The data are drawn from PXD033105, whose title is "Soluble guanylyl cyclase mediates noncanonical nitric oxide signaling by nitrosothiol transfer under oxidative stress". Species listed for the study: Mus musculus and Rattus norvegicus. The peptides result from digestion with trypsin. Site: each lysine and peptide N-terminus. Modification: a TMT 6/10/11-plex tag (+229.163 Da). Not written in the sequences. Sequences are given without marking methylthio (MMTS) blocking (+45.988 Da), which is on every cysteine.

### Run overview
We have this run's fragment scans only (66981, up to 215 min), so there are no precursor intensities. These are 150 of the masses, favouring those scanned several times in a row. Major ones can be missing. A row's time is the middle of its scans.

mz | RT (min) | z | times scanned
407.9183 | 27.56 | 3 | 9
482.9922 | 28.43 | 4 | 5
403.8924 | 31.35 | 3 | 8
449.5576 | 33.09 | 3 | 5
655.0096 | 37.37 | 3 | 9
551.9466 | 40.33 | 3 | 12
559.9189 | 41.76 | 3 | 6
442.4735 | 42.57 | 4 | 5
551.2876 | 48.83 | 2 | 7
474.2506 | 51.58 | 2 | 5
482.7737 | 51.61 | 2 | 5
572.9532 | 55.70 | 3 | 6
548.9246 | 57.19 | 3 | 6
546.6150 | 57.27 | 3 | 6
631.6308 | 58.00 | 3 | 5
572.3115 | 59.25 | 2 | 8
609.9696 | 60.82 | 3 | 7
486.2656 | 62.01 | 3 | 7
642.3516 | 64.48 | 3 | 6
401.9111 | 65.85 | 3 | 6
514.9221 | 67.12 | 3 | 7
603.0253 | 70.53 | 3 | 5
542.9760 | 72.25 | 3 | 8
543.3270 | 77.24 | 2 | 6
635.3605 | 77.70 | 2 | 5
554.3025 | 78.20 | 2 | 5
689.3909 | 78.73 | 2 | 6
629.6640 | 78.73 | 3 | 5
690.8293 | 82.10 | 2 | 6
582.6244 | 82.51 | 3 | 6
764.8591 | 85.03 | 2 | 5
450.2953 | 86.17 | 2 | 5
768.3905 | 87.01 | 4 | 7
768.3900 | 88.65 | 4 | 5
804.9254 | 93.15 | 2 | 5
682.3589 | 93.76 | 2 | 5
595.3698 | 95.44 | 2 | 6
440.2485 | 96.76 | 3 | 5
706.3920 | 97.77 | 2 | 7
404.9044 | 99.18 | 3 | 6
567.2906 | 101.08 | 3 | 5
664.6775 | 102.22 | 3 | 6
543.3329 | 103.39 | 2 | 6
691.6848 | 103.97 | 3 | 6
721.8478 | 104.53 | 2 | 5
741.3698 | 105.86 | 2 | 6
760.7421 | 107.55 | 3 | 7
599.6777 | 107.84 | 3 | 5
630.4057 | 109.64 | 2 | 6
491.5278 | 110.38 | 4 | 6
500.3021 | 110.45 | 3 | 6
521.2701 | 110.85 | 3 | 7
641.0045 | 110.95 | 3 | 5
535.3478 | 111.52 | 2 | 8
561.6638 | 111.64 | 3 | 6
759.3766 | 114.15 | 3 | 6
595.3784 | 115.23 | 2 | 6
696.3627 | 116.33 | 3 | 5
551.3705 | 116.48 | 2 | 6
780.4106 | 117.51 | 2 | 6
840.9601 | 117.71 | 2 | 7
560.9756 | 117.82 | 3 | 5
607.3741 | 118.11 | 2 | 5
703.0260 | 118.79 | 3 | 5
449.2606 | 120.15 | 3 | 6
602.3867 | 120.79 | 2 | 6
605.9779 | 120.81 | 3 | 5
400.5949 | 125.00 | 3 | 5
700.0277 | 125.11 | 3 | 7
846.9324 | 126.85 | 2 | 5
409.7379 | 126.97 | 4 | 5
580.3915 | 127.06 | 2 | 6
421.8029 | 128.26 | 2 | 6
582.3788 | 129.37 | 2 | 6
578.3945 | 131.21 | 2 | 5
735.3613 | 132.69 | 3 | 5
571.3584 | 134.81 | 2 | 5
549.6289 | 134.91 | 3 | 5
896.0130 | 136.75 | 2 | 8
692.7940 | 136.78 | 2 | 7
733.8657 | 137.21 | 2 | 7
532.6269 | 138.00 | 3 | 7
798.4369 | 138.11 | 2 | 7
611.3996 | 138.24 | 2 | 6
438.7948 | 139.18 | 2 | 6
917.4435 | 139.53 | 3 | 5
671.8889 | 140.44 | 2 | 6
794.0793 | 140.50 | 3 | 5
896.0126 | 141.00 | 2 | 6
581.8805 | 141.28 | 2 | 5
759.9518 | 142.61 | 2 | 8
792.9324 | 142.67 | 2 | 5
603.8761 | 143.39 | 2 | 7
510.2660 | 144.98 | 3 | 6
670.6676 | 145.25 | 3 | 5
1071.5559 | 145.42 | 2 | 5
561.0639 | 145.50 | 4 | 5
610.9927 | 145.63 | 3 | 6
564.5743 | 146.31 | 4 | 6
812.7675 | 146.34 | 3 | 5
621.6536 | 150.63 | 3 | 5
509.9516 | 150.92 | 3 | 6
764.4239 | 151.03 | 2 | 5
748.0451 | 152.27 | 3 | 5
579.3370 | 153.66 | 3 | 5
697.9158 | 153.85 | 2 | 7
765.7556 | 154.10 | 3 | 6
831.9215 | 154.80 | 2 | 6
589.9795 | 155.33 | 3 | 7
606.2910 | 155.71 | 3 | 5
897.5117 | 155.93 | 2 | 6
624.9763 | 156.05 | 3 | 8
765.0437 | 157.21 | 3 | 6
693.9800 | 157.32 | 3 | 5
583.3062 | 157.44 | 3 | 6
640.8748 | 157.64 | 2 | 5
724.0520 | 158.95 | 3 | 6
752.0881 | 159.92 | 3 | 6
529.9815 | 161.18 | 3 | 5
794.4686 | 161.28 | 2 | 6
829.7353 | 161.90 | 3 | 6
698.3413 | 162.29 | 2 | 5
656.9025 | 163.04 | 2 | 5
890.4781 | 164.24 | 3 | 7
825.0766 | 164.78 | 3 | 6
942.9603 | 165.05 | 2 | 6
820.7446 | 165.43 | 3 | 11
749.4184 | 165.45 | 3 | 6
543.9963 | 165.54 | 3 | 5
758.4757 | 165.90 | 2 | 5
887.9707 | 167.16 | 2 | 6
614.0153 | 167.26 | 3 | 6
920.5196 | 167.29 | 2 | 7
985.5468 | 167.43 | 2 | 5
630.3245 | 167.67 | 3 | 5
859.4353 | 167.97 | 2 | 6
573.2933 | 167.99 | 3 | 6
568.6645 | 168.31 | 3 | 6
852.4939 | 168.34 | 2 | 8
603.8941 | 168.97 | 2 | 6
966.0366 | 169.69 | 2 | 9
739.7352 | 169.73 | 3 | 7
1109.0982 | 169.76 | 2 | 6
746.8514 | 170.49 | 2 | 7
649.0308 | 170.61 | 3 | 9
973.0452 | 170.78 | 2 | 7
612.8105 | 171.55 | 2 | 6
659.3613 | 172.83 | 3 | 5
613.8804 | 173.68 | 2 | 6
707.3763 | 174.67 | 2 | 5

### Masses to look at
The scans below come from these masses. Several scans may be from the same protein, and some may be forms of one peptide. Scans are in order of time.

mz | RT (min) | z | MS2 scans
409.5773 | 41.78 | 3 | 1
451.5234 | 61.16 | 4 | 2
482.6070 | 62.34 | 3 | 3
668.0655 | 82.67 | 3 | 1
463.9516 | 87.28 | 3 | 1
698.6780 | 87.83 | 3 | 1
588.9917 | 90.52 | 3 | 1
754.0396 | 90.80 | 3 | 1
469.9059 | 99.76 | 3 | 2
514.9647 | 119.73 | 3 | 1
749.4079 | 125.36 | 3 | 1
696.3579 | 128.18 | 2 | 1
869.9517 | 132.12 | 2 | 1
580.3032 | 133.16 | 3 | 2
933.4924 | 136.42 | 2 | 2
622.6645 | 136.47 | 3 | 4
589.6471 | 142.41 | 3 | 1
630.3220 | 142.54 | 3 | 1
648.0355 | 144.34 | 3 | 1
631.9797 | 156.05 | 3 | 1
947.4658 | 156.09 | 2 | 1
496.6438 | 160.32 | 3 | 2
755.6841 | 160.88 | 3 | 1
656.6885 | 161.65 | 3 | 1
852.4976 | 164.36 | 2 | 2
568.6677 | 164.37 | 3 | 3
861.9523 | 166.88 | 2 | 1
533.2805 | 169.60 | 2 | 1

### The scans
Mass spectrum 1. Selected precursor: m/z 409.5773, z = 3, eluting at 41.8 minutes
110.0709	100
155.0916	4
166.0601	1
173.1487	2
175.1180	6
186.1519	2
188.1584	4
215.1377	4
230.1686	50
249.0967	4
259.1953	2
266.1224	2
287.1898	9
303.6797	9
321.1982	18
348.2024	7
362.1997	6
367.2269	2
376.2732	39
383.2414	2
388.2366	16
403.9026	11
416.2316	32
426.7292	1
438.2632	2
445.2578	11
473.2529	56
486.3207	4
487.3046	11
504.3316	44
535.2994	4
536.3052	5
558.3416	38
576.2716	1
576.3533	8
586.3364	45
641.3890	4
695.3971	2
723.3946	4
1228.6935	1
Best match: GEGIHQK, firm, 99%
Interpreted peaks:
- 110.0709: imm(H)
- 473.2529: b3
- 230.1686: tag ion
- 586.3364: b4
- 504.3316: y2
- 376.2732: y1
- 558.3416: a4
- 416.2316: b2
- 321.1982: y3(2+)
- 388.2366: a2
- 487.3046: y2-NH3
- 403.9026: p-NH3(3+)
- 445.2578: a3
- 287.1898: b1
- 362.1997: b5(2+)
- 641.3890: y3
- 723.3946: b5
- 486.3207: y2-H2O
- 266.1224: int HQ
- 259.1953: a1
- 695.3971: a5

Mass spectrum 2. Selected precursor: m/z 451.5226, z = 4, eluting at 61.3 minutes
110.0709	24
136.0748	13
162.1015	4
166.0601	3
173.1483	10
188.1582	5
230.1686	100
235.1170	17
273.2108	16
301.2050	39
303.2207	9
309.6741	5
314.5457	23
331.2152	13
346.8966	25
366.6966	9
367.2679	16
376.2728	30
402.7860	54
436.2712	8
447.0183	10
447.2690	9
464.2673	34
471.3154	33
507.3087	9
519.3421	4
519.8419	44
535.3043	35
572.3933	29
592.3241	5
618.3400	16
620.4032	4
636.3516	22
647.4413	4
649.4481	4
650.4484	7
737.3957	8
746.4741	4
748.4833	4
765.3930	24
Best match: AYATEPHAKK, firm, 99%
Interpreted peaks:
- 230.1686: tag ion
- 402.7860: y3(2+)
- 519.8419: y5(2+)
- 301.2050: b1
- 535.3043: b3
- 464.2673: b2
- 471.3154: y4(2+)
- 376.2728: y1
- 346.8966: y5(3+)
- 110.0709: imm(H)
- 765.3930: b5
- 314.5457: y4(3+)
- 636.3516: b4
- 235.1170: int PH
- 618.3400: b4-H2O
- 273.2108: a1
- 367.2679: y2(2+)
- 136.0748: imm(Y)
- 447.0183: p-H2O(4+)
- 447.2690: y8(3+)
- 507.3087: a3
- 737.3957: a5
- 436.2712: a2

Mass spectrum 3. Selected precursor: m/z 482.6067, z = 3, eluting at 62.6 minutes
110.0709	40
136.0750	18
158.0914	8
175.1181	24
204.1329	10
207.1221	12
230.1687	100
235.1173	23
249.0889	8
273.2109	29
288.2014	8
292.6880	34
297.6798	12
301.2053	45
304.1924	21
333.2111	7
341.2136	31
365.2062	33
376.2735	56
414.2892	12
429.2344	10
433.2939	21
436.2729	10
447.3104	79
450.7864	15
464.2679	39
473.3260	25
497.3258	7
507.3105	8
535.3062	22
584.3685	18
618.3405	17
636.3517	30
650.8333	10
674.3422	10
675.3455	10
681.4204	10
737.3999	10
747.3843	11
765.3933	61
Relative to scan 2, the neutral mass is about 357.26 Da lighter. Shared peaks include that scan's b1, b2, b3, b4, b5 and y1. Shifted by that mass, divided by the ion's charge: scan 2's y4(2+) to 292.6880 (y3(2+) here), y5(2+) to 341.2136 (y4(2+) here).
Best match: AYATEPHAK, firm, 99%
Interpreted peaks:
- 230.1687: tag ion
- 447.3104: y2
- 765.3933: b5
- 376.2735: y1
- 301.2053: b1
- 110.0709: imm(H)
- 464.2679: b2
- 292.6880: y3(2+)
- 341.2136: y4(2+)
- 636.3517: b4
- 273.2109: a1
- 235.1173: int PH
- 535.3062: b3
- 584.3685: y3
- 136.0750: imm(Y)
- 618.3405: b4-H2O
- 207.1221: int PH-CO
- 747.3843: b5-H2O
- 737.3999: a5
- 681.4204: y4
- 436.2729: a2
- 507.3105: a3

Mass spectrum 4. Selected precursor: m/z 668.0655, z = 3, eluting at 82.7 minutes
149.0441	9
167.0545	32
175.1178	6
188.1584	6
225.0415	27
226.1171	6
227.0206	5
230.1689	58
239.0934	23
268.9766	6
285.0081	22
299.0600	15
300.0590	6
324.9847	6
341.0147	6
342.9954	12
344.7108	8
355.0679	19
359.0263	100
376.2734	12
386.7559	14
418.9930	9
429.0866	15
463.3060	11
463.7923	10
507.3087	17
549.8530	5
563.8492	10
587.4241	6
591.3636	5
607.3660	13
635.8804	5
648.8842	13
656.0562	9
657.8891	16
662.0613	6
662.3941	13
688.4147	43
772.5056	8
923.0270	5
Best match: KANPGSLSTPQSK, firm, 99%
Interpreted peaks:
- 230.1689: tag ion
- 688.4147: y4
- 507.3087: b6(2+)
- 657.8891: b9(2+)
- 386.7559: b3(2+)
- 607.3660: b8(2+)
- 648.8842: b9-H2O(2+)
- 662.3941: p-NH3(3+)
- 376.2734: y1
- 463.3060: y2
- 463.7923: b5(2+)
- 563.8492: b7(2+)
- 344.7108: y4(2+)
- 772.5056: b3
- 587.4241: b1
- 662.0613: p-H2O(3+)
- 591.3636: y3

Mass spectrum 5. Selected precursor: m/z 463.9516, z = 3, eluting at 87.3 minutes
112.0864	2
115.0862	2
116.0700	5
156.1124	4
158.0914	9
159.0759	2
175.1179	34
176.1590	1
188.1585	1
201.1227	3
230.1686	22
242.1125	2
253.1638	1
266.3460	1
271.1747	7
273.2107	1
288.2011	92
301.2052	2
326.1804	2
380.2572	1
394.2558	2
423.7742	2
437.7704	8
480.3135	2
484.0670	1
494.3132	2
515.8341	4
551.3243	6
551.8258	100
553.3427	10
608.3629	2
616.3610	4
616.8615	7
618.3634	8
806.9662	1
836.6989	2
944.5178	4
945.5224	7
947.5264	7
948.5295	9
Best match: AKESLDLR, firm, 99%
Interpreted peaks:
- 551.8258: b6(2+)
- 288.2011: y2
- 175.1179: y1
- 230.1686: tag ion
- 158.0914: y1-NH3
- 437.7704: b4(2+)
- 271.1747: y2-NH3
- 201.1227: int SL
- 301.2052: b1
- 394.2558: b3(2+)
- 494.3132: b5(2+)
- 112.0864: imm(R-NH3)
- 608.3629: b7(2+)
- 273.2107: a1

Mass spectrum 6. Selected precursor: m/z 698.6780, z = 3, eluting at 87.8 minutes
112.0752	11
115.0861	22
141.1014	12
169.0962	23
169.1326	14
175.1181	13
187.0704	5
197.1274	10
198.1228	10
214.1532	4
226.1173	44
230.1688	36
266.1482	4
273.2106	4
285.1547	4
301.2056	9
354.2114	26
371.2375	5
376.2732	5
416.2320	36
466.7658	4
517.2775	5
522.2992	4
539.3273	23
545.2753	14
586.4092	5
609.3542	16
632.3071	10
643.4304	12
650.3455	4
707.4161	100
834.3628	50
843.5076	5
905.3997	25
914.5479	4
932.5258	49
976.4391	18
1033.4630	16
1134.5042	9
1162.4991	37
Best match: ADESSDAAGEPQPAPAPVR, firm, 99%
Interpreted peaks:
- 707.4161: y7
- 834.3628: b6
- 932.5258: y9
- 226.1173: int PQ
- 1162.4991: b10
- 230.1688: tag ion
- 416.2320: b2
- 354.2114: y7(2+)
- 905.3997: b7
- 169.0962: int PA
- 539.3273: y5
- 976.4391: b8
- 1033.4630: b9
- 169.1326: int PV-CO
- 545.2753: b3
- 175.1181: y1
- 141.1014: int PA-CO
- 632.3071: b4
- 198.1228: int PQ-CO
- 197.1274: int PV
- 1134.5042: a10
- 301.2056: b1
- 187.0704: int DA
- 371.2375: y3
- 517.2775: a3
- 273.2106: a1
- 466.7658: y9(2+)
- 266.1482: int PAP
- 522.2992: y5-NH3

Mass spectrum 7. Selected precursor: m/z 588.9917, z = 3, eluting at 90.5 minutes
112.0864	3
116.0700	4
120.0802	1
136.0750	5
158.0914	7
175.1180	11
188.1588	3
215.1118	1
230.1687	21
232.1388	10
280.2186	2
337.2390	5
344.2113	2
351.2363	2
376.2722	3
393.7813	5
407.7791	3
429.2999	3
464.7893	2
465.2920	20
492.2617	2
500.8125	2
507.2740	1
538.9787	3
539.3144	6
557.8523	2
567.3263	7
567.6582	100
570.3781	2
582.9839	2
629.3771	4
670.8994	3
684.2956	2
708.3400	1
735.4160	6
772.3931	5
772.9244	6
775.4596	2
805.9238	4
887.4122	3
Best match: KNIDALSGM(+15.99)EGR, firm, 99%
Interpreted peaks:
- 567.6582: p-CH4SO(3+)
- 230.1687: tag ion
- 465.2920: b4(2+)
- 175.1180: y1
- 232.1388: y2
- 158.0914: y1-NH3
- 772.3931: y8-CH4SO
- 629.3771: b8(2+)
- 887.4122: y9-CH4SO
- 407.7791: b3(2+)
- 112.0864: imm(R-NH3)
- 582.9839: p-H2O(3+)
- 500.8125: b5(2+)
- 351.2363: b2(2+)
- 215.1118: y2-NH3

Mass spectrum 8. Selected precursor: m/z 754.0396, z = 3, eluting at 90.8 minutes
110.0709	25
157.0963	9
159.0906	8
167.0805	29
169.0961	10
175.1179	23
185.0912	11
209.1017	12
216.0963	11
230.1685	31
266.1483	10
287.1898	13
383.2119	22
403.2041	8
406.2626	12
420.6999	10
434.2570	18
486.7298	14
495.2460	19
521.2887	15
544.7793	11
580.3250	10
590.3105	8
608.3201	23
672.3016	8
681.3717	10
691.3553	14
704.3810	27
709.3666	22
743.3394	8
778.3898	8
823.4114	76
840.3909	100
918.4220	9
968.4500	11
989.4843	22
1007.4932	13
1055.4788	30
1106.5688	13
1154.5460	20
Best match: GFSSTNPSVVSQPASSDAHR, firm, 99%
Interpreted peaks:
- 840.3909: y8
- 823.4114: b6
- 230.1685: tag ion
- 1055.4788: y10
- 167.0805: int PS-H2O
- 110.0709: imm(H)
- 175.1179: y1
- 608.3201: b4
- 709.3666: b5
- 989.4843: b8-H2O
- 383.2119: y3
- 1154.5460: y11
- 434.2570: b2
- 521.2887: b3
- 691.3553: b5-H2O
- 287.1898: b1
- 1106.5688: b9
- 1007.4932: b8
- 406.2626: a2
- 209.1017: int AH
- 968.4500: y9
- 185.0912: int PS
- 216.0963: int TN
- 169.0961: int PA
- 681.3717: a5
- 420.6999: y8(2+)
- 580.3250: a4
- 157.0963: int PS-CO
- 743.3394: y7
- 672.3016: y6
- 590.3105: b4-H2O

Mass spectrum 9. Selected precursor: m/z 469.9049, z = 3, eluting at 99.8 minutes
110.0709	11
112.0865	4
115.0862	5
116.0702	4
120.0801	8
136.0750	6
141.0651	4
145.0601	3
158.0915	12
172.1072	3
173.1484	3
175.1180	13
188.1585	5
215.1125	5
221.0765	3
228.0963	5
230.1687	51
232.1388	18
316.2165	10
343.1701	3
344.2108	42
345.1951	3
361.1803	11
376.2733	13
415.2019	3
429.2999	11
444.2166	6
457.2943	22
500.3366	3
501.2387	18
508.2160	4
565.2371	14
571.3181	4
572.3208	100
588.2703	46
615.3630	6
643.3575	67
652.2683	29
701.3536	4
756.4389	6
Best match: NIDALSGM(+15.99)EGR, firm, 99%
Interpreted peaks:
- 572.3208: b3
- 643.3575: b4
- 230.1687: tag ion
- 588.2703: y6-CH4SO
- 344.2108: b1
- 652.2683: y6
- 457.2943: b2
- 232.1388: y2
- 501.2387: y5-CH4SO
- 565.2371: y5
- 175.1180: y1
- 158.0915: y1-NH3
- 429.2999: a2
- 361.1803: y3
- 316.2165: a1
- 756.4389: b5
- 444.2166: y4-CH4SO
- 615.3630: a4
- 215.1125: y2-NH3
- 508.2160: y4
- 112.0865: imm(R-NH3)
- 701.3536: y7-CH4SO
- 145.0601: int SG
- 343.1701: y3-H2O

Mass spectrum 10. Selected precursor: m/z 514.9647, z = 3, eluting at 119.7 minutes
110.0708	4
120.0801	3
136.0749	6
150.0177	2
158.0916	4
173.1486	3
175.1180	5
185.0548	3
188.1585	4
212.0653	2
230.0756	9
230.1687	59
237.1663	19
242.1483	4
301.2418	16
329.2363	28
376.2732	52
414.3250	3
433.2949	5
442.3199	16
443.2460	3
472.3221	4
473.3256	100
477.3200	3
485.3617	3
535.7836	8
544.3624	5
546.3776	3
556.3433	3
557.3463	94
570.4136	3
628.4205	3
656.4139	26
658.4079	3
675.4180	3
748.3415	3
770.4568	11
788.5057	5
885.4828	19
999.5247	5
Best match: VLDVNDNAPK, firm, 99%
Interpreted peaks:
- 473.3256: y2
- 557.3463: b3
- 230.1687: tag ion
- 376.2732: y1
- 329.2363: b1
- 656.4139: b4
- 885.4828: b6
- 237.1663: y2(2+)
- 301.2418: a1
- 442.3199: b2
- 770.4568: b5
- 230.0756: int ND
- 999.5247: b7
- 544.3624: y3
- 414.3250: a2
- 658.4079: y4
- 628.4205: a4

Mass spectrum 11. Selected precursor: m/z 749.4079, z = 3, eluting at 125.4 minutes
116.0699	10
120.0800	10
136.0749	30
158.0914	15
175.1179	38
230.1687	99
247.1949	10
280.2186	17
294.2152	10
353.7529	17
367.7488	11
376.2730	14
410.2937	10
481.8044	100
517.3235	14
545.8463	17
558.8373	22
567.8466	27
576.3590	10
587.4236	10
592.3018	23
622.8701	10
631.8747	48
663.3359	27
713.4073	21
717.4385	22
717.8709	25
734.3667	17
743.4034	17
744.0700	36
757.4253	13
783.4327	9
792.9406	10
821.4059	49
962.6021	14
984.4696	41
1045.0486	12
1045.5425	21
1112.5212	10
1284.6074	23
Best match: KFLDATQYSAAGSSSVR, firm, 99%
Interpreted peaks:
- 481.8044: b4(2+)
- 230.1687: tag ion
- 821.4059: y9
- 631.8747: b7(2+)
- 984.4696: y10
- 175.1179: y1
- 136.0749: imm(Y)
- 567.8466: b6(2+)
- 663.3359: y7
- 1284.6074: y13
- 592.3018: y6
- 558.8373: b6-H2O(2+)
- 713.4073: b8(2+)
- 743.4034: p-H2O(3+)
- 734.3667: y8
- 158.0914: y1-NH3
- 517.3235: b5(2+)
- 962.6021: b4
- 367.7488: b2(2+)
- 1112.5212: y11
- 294.2152: b1(2+)
- 120.0800: imm(F)
- 622.8701: b7-H2O(2+)
- 587.4236: b1
- 783.4327: b10-H2O(2+)

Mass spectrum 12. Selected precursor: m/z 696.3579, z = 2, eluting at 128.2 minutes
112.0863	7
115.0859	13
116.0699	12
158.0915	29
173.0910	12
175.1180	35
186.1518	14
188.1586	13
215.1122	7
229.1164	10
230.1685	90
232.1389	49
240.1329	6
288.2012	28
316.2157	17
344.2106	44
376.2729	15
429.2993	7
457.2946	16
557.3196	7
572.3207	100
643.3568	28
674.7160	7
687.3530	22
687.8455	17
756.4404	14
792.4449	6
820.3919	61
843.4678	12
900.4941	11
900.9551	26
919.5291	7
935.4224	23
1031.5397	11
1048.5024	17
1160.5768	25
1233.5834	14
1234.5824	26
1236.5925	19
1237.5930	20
Against scan 9, this peptide measures about 15.99 Da lighter. The peaks in common include that scan's b1, b2, b3, b4, b5, y1 and y2.
Best match: NIDALSGMEGR, firm, 99%
Interpreted peaks:
- 572.3207: b3
- 230.1685: tag ion
- 820.3919: y8
- 232.1389: y2
- 344.2106: b1
- 175.1180: y1
- 158.0915: y1-NH3
- 643.3568: b4
- 1160.5768: b9
- 935.4224: y9
- 687.3530: p-H2O(2+)
- 687.8455: p-NH3(2+)
- 1048.5024: y10
- 316.2157: a1
- 457.2946: b2
- 756.4404: b5
- 843.4678: b6
- 900.4941: b7
- 1031.5397: b8
- 229.1164: int ID
- 429.2993: a2
- 112.0863: imm(R-NH3)
- 215.1122: y2-NH3

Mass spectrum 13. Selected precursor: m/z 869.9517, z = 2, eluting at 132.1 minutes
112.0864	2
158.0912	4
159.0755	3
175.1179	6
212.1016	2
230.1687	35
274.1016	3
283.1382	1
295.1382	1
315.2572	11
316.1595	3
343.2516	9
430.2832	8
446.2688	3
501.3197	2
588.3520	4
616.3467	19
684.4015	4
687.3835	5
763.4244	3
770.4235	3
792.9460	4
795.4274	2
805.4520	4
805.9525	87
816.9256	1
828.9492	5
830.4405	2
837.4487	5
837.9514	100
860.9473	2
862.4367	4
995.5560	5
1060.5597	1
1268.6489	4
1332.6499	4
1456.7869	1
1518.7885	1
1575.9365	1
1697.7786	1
Best match: ISADAM(+15.99)M(+15.99)QALLGTR, firm, 99%
Interpreted peaks:
- 837.9514: p-CH4SO(2+)
- 230.1687: tag ion
- 616.3467: b4
- 315.2572: a1
- 343.2516: b1
- 430.2832: b2
- 175.1179: y1
- 687.3835: b5
- 1332.6499: y13-CH4SO
- 158.0912: y1-NH3
- 588.3520: a4
- 770.4235: b6-CH4SO
- 446.2688: y4
- 316.1595: y3-NH3
- 860.9473: p-H2O(2+)
- 501.3197: b3
- 112.0864: imm(R-NH3)

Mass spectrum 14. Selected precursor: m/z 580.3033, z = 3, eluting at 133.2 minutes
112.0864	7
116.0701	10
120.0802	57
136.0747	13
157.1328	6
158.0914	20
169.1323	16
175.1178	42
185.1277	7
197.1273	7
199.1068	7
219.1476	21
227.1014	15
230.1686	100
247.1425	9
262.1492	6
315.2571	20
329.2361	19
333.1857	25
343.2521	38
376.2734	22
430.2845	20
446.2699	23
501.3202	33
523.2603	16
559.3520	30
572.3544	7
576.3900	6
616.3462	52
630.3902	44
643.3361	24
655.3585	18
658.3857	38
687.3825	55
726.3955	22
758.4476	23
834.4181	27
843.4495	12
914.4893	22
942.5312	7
Same neutral mass as scan 13, in a different charge state. The peaks in common include that scan's b1, b2, b3, b4, b5, y1 and y4.
Best match: ISADAM(+15.99)M(+15.99)QALLGTR, firm, 99%
Interpreted peaks:
- 230.1686: tag ion
- 687.3825: b5
- 616.3462: b4
- 630.3902: y6
- 175.1178: y1
- 343.2521: b1
- 501.3202: b3
- 559.3520: y5
- 834.4181: b6
- 333.1857: y3
- 446.2699: y4
- 758.4476: y7
- 158.0914: y1-NH3
- 315.2571: a1
- 430.2845: b2
- 185.1277: int AL
- 112.0864: imm(R-NH3)
- 157.1328: int AL-CO

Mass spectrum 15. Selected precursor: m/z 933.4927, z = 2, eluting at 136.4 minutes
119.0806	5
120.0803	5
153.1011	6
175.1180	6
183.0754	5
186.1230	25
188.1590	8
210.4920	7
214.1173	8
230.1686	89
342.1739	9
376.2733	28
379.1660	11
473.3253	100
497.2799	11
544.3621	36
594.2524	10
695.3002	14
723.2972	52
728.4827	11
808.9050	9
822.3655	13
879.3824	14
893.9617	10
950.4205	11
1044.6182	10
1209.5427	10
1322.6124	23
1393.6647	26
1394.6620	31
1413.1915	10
Best match: CTGGEVGATSALAPK, firm, 99%
Interpreted peaks:
- 473.3253: y2
- 230.1686: tag ion
- 723.2972: b5
- 544.3621: y3
- 1394.6620: b13 isotope
- 376.2733: y1
- 1393.6647: b13
- 1322.6124: b12
- 879.3824: b7
- 695.3002: a5
- 822.3655: b6
- 950.4205: b8
- 728.4827: y5
- 379.1660: b1
- 594.2524: b4
- 1044.6182: y9
- 1209.5427: b11

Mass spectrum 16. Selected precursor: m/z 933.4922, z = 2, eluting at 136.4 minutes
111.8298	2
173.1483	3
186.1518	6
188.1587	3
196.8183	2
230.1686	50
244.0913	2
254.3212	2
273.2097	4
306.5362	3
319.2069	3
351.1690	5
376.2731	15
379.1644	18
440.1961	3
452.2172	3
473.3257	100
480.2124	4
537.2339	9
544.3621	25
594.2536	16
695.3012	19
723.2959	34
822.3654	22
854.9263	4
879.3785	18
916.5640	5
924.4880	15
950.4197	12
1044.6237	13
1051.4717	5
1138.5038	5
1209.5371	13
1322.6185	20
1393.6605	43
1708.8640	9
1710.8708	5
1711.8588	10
Same precursor as scan 15 and at about the same time. Shared peaks include scan 15's b8, b11, b12, b13, y1, y2, y3 and y9.
Best match: CTGGEVGATSALAPK, firm, 99%
Interpreted peaks:
- 473.3257: y2
- 230.1686: tag ion
- 1393.6605: b13
- 723.2959: b5
- 544.3621: y3
- 822.3654: b6
- 1322.6185: b12
- 695.3012: a5
- 379.1644: b1
- 879.3785: b7
- 594.2536: b4
- 924.4880: p-H2O(2+)
- 376.2731: y1
- 1209.5371: b11
- 1044.6237: y9
- 950.4197: b8
- 537.2339: b3
- 1051.4717: b9
- 351.1690: a1
- 1138.5038: b10
- 916.5640: y7
- 480.2124: b2
- 452.2172: a2
- 244.0913: int GGE

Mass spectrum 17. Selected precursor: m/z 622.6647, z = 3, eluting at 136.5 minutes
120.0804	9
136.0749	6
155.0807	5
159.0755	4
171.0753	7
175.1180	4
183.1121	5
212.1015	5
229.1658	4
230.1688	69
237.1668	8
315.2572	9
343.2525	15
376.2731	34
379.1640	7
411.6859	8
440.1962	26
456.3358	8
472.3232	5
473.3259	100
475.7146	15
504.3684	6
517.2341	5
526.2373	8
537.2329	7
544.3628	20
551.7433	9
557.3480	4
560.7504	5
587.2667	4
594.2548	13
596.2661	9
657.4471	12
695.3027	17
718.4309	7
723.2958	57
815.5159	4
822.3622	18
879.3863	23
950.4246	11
The same neutral mass as scan 15, at another charge and at about the same time. The peaks in common include scan 15's b4, b5, b6, b7, b8, y1, y2 and y3.
Best match: CTGGEVGATSALAPK, firm, 99%
Interpreted peaks:
- 473.3259: y2
- 230.1688: tag ion
- 723.2958: b5
- 376.2731: y1
- 879.3863: b7
- 544.3628: y3
- 822.3622: b6
- 695.3027: a5
- 594.2548: b4
- 657.4471: y4
- 950.4246: b8
- 237.1668: y2(2+)
- 379.1640: b1
- 537.2329: b3
- 815.5159: y6
- 159.0755: int TG

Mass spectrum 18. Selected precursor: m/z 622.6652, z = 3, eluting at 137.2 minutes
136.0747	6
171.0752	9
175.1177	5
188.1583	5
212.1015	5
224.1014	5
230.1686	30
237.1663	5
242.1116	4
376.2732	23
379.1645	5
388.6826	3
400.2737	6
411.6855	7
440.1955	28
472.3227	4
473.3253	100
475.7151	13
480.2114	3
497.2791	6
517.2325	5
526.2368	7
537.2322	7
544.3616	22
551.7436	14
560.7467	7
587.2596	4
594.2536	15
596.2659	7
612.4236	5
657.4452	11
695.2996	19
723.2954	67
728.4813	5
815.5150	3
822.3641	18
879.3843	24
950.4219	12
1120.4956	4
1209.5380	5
Same precursor as scan 17. The peaks in common include that scan's b7, b8, y1, y2, y2(2+), y3, y4 and y6.
Best match: CTGGEVGATSALAPK, firm, 99%
Interpreted peaks:
- 473.3253: y2
- 723.2954: b5
- 230.1686: tag ion
- 879.3843: b7
- 376.2732: y1
- 544.3616: y3
- 695.2996: a5
- 822.3641: b6
- 594.2536: b4
- 950.4219: b8
- 657.4452: y4
- 537.2322: b3
- 379.1645: b1
- 237.1663: y2(2+)
- 1209.5380: b11
- 728.4813: y5
- 1120.4956: b10-H2O
- 480.2114: b2
- 815.5150: y6

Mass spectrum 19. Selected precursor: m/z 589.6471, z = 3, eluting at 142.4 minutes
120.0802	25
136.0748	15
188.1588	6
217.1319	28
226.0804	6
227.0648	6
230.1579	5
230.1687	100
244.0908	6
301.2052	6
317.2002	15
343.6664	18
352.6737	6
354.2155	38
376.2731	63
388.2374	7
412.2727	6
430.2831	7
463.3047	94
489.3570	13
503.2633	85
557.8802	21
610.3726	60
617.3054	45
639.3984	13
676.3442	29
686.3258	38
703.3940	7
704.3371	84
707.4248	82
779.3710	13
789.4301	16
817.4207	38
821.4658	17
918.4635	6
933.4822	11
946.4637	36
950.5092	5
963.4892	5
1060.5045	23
Best match: SADNSLENPFSK, firm, 99%
Interpreted peaks:
- 230.1687: tag ion
- 463.3047: y2
- 503.2633: b3
- 704.3371: b5
- 707.4248: y4
- 376.2731: y1
- 610.3726: y3
- 617.3054: b4
- 817.4207: b6
- 686.3258: b5-H2O
- 354.2155: y4(2+)
- 946.4637: b7
- 676.3442: a5
- 120.0802: imm(F)
- 1060.5045: b8
- 821.4658: y5
- 789.4301: a6
- 317.2002: b1
- 933.4822: y6-NH3
- 388.2374: b2
- 244.0908: int EN
- 226.0804: int EN-H2O
- 918.4635: a7
- 950.5092: y6

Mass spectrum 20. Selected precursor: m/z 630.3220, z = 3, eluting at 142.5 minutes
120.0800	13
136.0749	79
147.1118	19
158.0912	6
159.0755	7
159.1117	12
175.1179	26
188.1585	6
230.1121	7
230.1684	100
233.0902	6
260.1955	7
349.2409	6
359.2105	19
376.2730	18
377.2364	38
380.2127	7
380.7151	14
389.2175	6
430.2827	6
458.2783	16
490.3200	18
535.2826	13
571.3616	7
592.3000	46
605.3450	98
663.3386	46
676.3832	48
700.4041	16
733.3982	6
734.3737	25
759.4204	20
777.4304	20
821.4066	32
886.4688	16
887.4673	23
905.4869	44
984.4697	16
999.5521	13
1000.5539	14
Relative to scan 11, the neutral mass is about 357.26 Da lighter. Shared peaks include that scan's y1, y6, y7, y8, y9 and y10. Moved by the same mass: that scan's b4 to 605.3450 (b3 here).
Best match: FLDATQYSAAGSSSVR, firm, 99%
Interpreted peaks:
- 230.1684: tag ion
- 605.3450: b3
- 136.0749: imm(Y)
- 676.3832: b4
- 592.3000: y6
- 663.3386: y7
- 905.4869: b6
- 377.2364: b1
- 821.4066: y9
- 175.1179: y1
- 734.3737: y8
- 777.4304: b5
- 759.4204: b5-H2O
- 490.3200: b2
- 984.4697: y10
- 120.0800: imm(F)
- 535.2826: y5
- 230.1121: int TQ
- 159.0755: int SA
- 349.2409: a1
- 158.0912: y1-NH3

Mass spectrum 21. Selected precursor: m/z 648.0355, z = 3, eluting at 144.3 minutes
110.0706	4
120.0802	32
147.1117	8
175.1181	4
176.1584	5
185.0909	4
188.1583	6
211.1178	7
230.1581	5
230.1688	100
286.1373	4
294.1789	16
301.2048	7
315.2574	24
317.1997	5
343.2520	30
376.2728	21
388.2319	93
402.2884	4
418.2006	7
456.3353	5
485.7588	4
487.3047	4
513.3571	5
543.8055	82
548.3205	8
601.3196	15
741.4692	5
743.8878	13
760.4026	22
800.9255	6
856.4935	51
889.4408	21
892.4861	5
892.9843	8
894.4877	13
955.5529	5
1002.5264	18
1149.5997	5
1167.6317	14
Best match: LIGIDDVPDARGDK, firm, 99%
Interpreted peaks:
- 230.1688: tag ion
- 388.2319: y5(2+)
- 543.8055: y8(2+)
- 856.4935: b6
- 343.2520: b1
- 315.2574: a1
- 376.2728: y1
- 601.3196: y9(2+)
- 1167.6317: b9
- 743.8878: y12(2+)
- 548.3205: y3
- 741.4692: b5
- 955.5529: b7
- 513.3571: b3
- 456.3353: b2
- 485.7588: y7-NH3(2+)
- 286.1373: int GID

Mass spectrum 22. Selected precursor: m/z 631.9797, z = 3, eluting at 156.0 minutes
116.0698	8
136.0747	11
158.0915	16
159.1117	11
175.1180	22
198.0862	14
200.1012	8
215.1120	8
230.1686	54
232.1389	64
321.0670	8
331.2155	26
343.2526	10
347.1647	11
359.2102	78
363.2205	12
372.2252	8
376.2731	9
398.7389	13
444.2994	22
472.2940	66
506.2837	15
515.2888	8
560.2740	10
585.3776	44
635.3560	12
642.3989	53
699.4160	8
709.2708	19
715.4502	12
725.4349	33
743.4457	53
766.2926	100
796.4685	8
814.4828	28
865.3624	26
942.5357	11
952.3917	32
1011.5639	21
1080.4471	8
Best match: EILGTAQSVGCNVDGR, firm, 99%
Interpreted peaks:
- 766.2926: y7
- 359.2102: b1
- 472.2940: b2
- 232.1389: y2
- 230.1686: tag ion
- 642.3989: b4
- 743.4457: b5
- 585.3776: b3
- 725.4349: b5-H2O
- 952.3917: y9
- 814.4828: b6
- 331.2155: a1
- 865.3624: y8
- 175.1180: y1
- 444.2994: a2
- 1011.5639: b8-H2O
- 709.2708: y6
- 158.0915: y1-NH3
- 715.4502: a5
- 347.1647: y3
- 942.5357: b7
- 560.2740: y5
- 321.0670: int GCN
- 215.1120: y2-NH3
- 1080.4471: y10
- 796.4685: b6-H2O
- 200.1012: int AQ

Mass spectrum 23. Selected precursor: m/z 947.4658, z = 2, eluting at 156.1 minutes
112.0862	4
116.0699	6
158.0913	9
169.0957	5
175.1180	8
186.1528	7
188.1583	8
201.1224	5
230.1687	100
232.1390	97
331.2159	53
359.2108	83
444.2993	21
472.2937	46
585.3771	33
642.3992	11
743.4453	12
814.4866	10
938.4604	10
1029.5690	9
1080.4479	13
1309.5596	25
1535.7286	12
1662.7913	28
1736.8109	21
Same neutral mass as scan 22, at another charge and at about the same time. Recurring here: that scan's b2, b3, b4, b5, b6, y1, y2 and y10.
Best match: EILGTAQSVGCNVDGR, firm, 99%
Interpreted peaks:
- 230.1687: tag ion
- 232.1390: y2
- 359.2108: b1
- 331.2159: a1
- 472.2937: b2
- 585.3771: b3
- 1662.7913: b14
- 1309.5596: y13
- 444.2993: a2
- 1080.4479: y10
- 1535.7286: y15
- 743.4453: b5
- 642.3992: b4
- 938.4604: p-H2O(2+)
- 814.4866: b6
- 1029.5690: b8
- 158.0913: y1-NH3
- 175.1180: y1
- 112.0862: imm(R-NH3)

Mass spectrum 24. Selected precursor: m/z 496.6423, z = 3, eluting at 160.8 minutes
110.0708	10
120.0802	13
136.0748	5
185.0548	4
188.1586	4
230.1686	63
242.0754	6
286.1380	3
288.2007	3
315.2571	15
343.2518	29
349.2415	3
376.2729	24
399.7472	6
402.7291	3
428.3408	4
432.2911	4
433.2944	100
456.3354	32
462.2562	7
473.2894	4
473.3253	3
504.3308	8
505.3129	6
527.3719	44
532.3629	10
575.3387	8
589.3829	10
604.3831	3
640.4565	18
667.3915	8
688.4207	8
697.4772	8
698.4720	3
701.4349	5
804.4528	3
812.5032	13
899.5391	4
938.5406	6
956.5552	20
Best match: LLALGDSGVGK, firm, 99%
Interpreted peaks:
- 433.2944: y2
- 230.1686: tag ion
- 527.3719: b3
- 456.3354: b2
- 343.2518: b1
- 376.2729: y1
- 956.5552: b8
- 640.4565: b4
- 315.2571: a1
- 812.5032: b6
- 532.3629: y3
- 589.3829: y4
- 697.4772: b5
- 938.5406: b8-H2O
- 428.3408: a2
- 899.5391: b7
- 286.1380: int LGD

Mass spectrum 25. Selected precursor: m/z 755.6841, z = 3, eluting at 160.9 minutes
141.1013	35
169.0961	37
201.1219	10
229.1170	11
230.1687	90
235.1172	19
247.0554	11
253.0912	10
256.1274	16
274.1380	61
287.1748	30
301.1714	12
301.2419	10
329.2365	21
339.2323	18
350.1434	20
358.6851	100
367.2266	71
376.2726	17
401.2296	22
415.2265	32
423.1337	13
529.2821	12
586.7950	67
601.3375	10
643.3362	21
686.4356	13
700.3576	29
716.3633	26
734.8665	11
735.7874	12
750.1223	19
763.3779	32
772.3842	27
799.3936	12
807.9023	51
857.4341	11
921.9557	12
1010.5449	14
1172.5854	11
Best match: HPHDIIDDINSGAVECPAS, firm, 99%
Interpreted peaks:
- 358.6851: b4(2+)
- 230.1687: tag ion
- 367.2266: b1
- 586.7950: b8(2+)
- 274.1380: y3
- 807.9023: b13(2+)
- 169.0961: int PA
- 141.1013: int PA-CO
- 415.2265: b5(2+)
- 763.3779: b12-H2O(2+)
- 700.3576: b10(2+)
- 772.3842: b12(2+)
- 716.3633: b4
- 643.3362: b9(2+)
- 350.1434: int PHD
- 235.1172: int PH
- 339.2323: a1
- 256.1274: y3-H2O
- 423.1337: y4
- 799.3936: b13-NH3(2+)
- 301.1714: b3(2+)
- 921.9557: b15(2+)
- 529.2821: b7(2+)
- 1172.5854: b8
- 229.1170: int DI
- 247.0554: int CP
- 857.4341: b14(2+)
- 734.8665: b11-H2O(2+)
- 253.0912: int HD
- 601.3375: b3
- 201.1219: int DI-CO

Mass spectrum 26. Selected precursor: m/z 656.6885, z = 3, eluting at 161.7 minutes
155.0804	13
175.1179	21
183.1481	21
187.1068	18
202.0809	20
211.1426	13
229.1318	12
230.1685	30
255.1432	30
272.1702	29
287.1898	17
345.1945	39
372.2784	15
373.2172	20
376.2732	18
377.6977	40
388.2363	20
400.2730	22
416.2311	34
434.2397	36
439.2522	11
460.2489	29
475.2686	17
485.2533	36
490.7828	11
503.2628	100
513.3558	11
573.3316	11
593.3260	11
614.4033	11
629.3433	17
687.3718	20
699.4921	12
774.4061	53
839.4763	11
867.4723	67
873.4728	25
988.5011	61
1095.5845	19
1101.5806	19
Best match: DASPGPLIDVSNISTPR, firm, 99%
Interpreted peaks:
- 503.2628: b3
- 867.4723: b7
- 988.5011: y9
- 774.4061: y7
- 345.1945: b1
- 485.2533: b3-H2O
- 416.2311: b2
- 255.1432: y2-NH3
- 230.1685: tag ion
- 272.1702: y2
- 460.2489: y4
- 873.4728: y8
- 183.1481: int PL-CO
- 175.1179: y1
- 202.0809: int SN
- 373.2172: y3
- 687.3718: y6
- 388.2363: a2
- 1101.5806: y10
- 1095.5845: b9
- 187.1068: int VS
- 475.2686: a3
- 155.0804: int PG
- 211.1426: int PL
- 439.2522: int PLID
- 839.4763: a7
- 573.3316: y5
- 593.3260: int PGPLID

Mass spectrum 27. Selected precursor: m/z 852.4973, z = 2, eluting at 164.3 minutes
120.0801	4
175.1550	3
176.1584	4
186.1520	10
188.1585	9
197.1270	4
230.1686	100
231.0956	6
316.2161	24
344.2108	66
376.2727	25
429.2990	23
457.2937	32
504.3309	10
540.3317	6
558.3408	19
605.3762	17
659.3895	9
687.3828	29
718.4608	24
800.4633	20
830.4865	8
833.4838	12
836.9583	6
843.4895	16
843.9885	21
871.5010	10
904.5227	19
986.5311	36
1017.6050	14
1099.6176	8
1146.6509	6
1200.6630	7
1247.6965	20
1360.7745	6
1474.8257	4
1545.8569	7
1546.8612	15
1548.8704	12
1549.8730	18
Best match: NITEIADLTQK, firm, 99%
Interpreted peaks:
- 230.1686: tag ion
- 344.2108: b1
- 986.5311: b7
- 457.2937: b2
- 687.3828: b4
- 376.2727: y1
- 718.4608: y4
- 316.2161: a1
- 429.2990: a2
- 843.9885: p-NH3(2+)
- 1247.6965: y9
- 800.4633: b5
- 904.5227: y6
- 558.3408: b3
- 605.3762: y3
- 843.4895: p-H2O(2+)
- 1017.6050: y7
- 833.4838: y5
- 504.3309: y2
- 871.5010: b6
- 659.3895: a4
- 1099.6176: b8
- 1200.6630: b9
- 231.0956: int TE
- 1360.7745: y10
- 1146.6509: y8
- 540.3317: b3-H2O

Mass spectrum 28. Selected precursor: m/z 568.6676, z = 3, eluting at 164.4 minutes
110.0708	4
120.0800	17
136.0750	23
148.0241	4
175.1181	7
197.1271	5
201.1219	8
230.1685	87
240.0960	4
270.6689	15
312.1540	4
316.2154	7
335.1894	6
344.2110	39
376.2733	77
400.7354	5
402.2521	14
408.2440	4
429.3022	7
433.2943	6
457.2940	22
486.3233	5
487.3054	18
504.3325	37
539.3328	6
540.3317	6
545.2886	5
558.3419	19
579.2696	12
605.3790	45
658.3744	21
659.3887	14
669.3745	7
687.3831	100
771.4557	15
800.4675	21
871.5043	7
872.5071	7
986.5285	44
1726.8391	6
The same neutral mass as scan 27, in a different charge state and at about the same time. Shared peaks include that scan's b3, b4, b5, b6, b7, y1, y2 and y3.
Best match: NITEIADLTQK, firm, 99%
Interpreted peaks:
- 687.3831: b4
- 230.1685: tag ion
- 376.2733: y1
- 605.3790: y3
- 986.5285: b7
- 344.2110: b1
- 504.3325: y2
- 457.2940: b2
- 800.4675: b5
- 558.3419: b3
- 487.3054: y2-NH3
- 659.3887: a4
- 669.3745: b4-H2O
- 429.3022: a2
- 872.5071: b6 isotope
- 316.2154: a1
- 871.5043: b6
- 540.3317: b3-H2O
- 486.3233: y2-H2O
- 408.2440: y5-H2O(2+)

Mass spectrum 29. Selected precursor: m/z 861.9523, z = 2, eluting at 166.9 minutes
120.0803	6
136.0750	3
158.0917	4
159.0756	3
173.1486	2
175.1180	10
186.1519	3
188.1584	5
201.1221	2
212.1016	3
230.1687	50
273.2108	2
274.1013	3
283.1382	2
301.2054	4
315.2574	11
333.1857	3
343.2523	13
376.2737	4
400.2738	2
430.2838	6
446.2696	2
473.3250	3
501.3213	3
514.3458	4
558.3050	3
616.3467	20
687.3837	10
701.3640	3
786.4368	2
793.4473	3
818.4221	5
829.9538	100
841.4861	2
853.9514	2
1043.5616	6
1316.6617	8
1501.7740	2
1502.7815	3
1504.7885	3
Compared with scan 14, the neutral mass is about 16.00 Da lighter. Recurring here: scan 14's b1, b2, b3, b4, b5, y1, y3 and y4. Shifted by that mass: that scan's b6 to 818.4221.
Best match: ISADAMM(+15.99)QALLGTR, good, 95%
Interpreted peaks:
- 829.9538: p-CH4SO(2+)
- 230.1687: tag ion
- 616.3467: b4
- 343.2523: b1
- 315.2574: a1
- 687.3837: b5
- 175.1180: y1
- 1316.6617: y13-CH4SO
- 430.2838: b2
- 1043.5616: y10-CH4SO
- 818.4221: b6
- 158.0917: y1-NH3
- 473.3250: a3
- 274.1013: int SAD
- 333.1857: y3
- 501.3213: b3
- 841.4861: y8-CH4SO
- 446.2696: y4

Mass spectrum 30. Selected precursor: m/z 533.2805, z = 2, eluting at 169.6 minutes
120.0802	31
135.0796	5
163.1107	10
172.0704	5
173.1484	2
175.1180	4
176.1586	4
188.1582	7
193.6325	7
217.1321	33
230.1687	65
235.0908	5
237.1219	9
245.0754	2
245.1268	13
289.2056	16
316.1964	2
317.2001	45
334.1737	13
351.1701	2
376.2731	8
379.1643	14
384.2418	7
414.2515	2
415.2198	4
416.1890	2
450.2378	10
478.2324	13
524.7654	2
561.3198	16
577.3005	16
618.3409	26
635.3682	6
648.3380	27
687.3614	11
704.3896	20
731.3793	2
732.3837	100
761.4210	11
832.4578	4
Best match: SPFGNPFA, firm, 99%
Interpreted peaks:
- 732.3837: b5
- 230.1687: tag ion
- 317.2001: b1
- 217.1321: int PF-CO
- 120.0802: imm(F)
- 618.3409: b4
- 704.3896: a5
- 289.2056: a1
- 561.3198: b3
- 245.1268: int PF
- 334.1737: y3
- 237.1219: y2
- 172.0704: int GN
- 524.7654: p-NH3(2+)
- 416.1890: int PFGN
- 414.2515: b2

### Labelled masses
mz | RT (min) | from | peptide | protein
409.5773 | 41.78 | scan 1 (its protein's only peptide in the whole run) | GEGIHQK | Stx11 (rests on one peptide)
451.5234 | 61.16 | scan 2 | AYATEPHAKK | Tnni3
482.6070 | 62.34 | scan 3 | AYATEPHAK | Tnni3
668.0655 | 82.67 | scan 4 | KANPGSLSTPQSK | Dab2
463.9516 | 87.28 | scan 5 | AKESLDLR | Tnni3
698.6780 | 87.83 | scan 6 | ADESSDAAGEPQPAPAPVR | Tnni3
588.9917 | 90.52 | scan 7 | KNIDALSGM(+15.99)EGR | Tnni3
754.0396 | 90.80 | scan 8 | GFSSTNPSVVSQPASSDAHR | Dab2
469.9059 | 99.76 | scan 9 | NIDALSGM(+15.99)EGR | Tnni3
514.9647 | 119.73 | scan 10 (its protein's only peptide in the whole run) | VLDVNDNAPK | Cdh11 (or a close relative) (rests on one peptide)
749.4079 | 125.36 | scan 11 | KFLDATQYSAAGSSSVR | Exoc4
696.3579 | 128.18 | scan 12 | NIDALSGMEGR | Tnni3
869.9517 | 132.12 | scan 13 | ISADAM(+15.99)M(+15.99)QALLGTR | Tnni3
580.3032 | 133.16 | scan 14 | ISADAM(+15.99)M(+15.99)QALLGTR | Tnni3
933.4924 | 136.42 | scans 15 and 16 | CTGGEVGATSALAPK | Rpl12
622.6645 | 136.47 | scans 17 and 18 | CTGGEVGATSALAPK | Rpl12
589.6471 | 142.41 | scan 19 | SADNSLENPFSK | Dab2
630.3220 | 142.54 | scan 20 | FLDATQYSAAGSSSVR | Exoc4
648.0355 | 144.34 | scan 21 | LIGIDDVPDARGDK | Dab2
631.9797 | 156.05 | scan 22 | EILGTAQSVGCNVDGR | Rpl12
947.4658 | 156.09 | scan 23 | EILGTAQSVGCNVDGR | Rpl12
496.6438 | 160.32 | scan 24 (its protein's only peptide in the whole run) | LLALGDSGVGK | Rab27b (rests on one peptide)
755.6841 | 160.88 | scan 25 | HPHDIIDDINSGAVECPAS | Rpl12
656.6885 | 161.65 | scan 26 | DASPGPLIDVSNISTPR | Exoc4
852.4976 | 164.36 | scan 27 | NITEIADLTQK | Tnni3
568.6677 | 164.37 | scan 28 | NITEIADLTQK | Tnni3
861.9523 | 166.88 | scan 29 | ISADAMM(+15.99)QALLGTR | Tnni3
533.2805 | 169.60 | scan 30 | SPFGNPFA | Dab2

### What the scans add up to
- Scans 2, 3, 5, 6, 7, 9, 12, 13, 14, 27, 28 and 29: 8 peptides of Troponin I, cardiac muscle (Tnni3, P23693, Rattus norvegicus). These scans cover residues 2-20, 29-38, 122-132, 150-171 and 194-205 of its 211 residues.
- Scans 4, 8, 19, 21 and 30: 5 peptides of Disabled homolog 2 (Dab2, O88797, Rattus norvegicus). These scans cover residues 54-67, 321-333 and 729-768 of its 768 residues.
- Scans 11, 20 and 26: 3 peptides of Exocyst complex component 4 (Exoc4, Q62824, Rattus norvegicus). These scans cover residues 224-257 of its 975 residues.
- Scans 15, 16, 17, 18, 22, 23 and 25: 3 peptides of Large ribosomal subunit protein uL11 (Rpl12, P23358, Rattus norvegicus). These scans cover residues 17-31 and 131-165 of its 165 residues.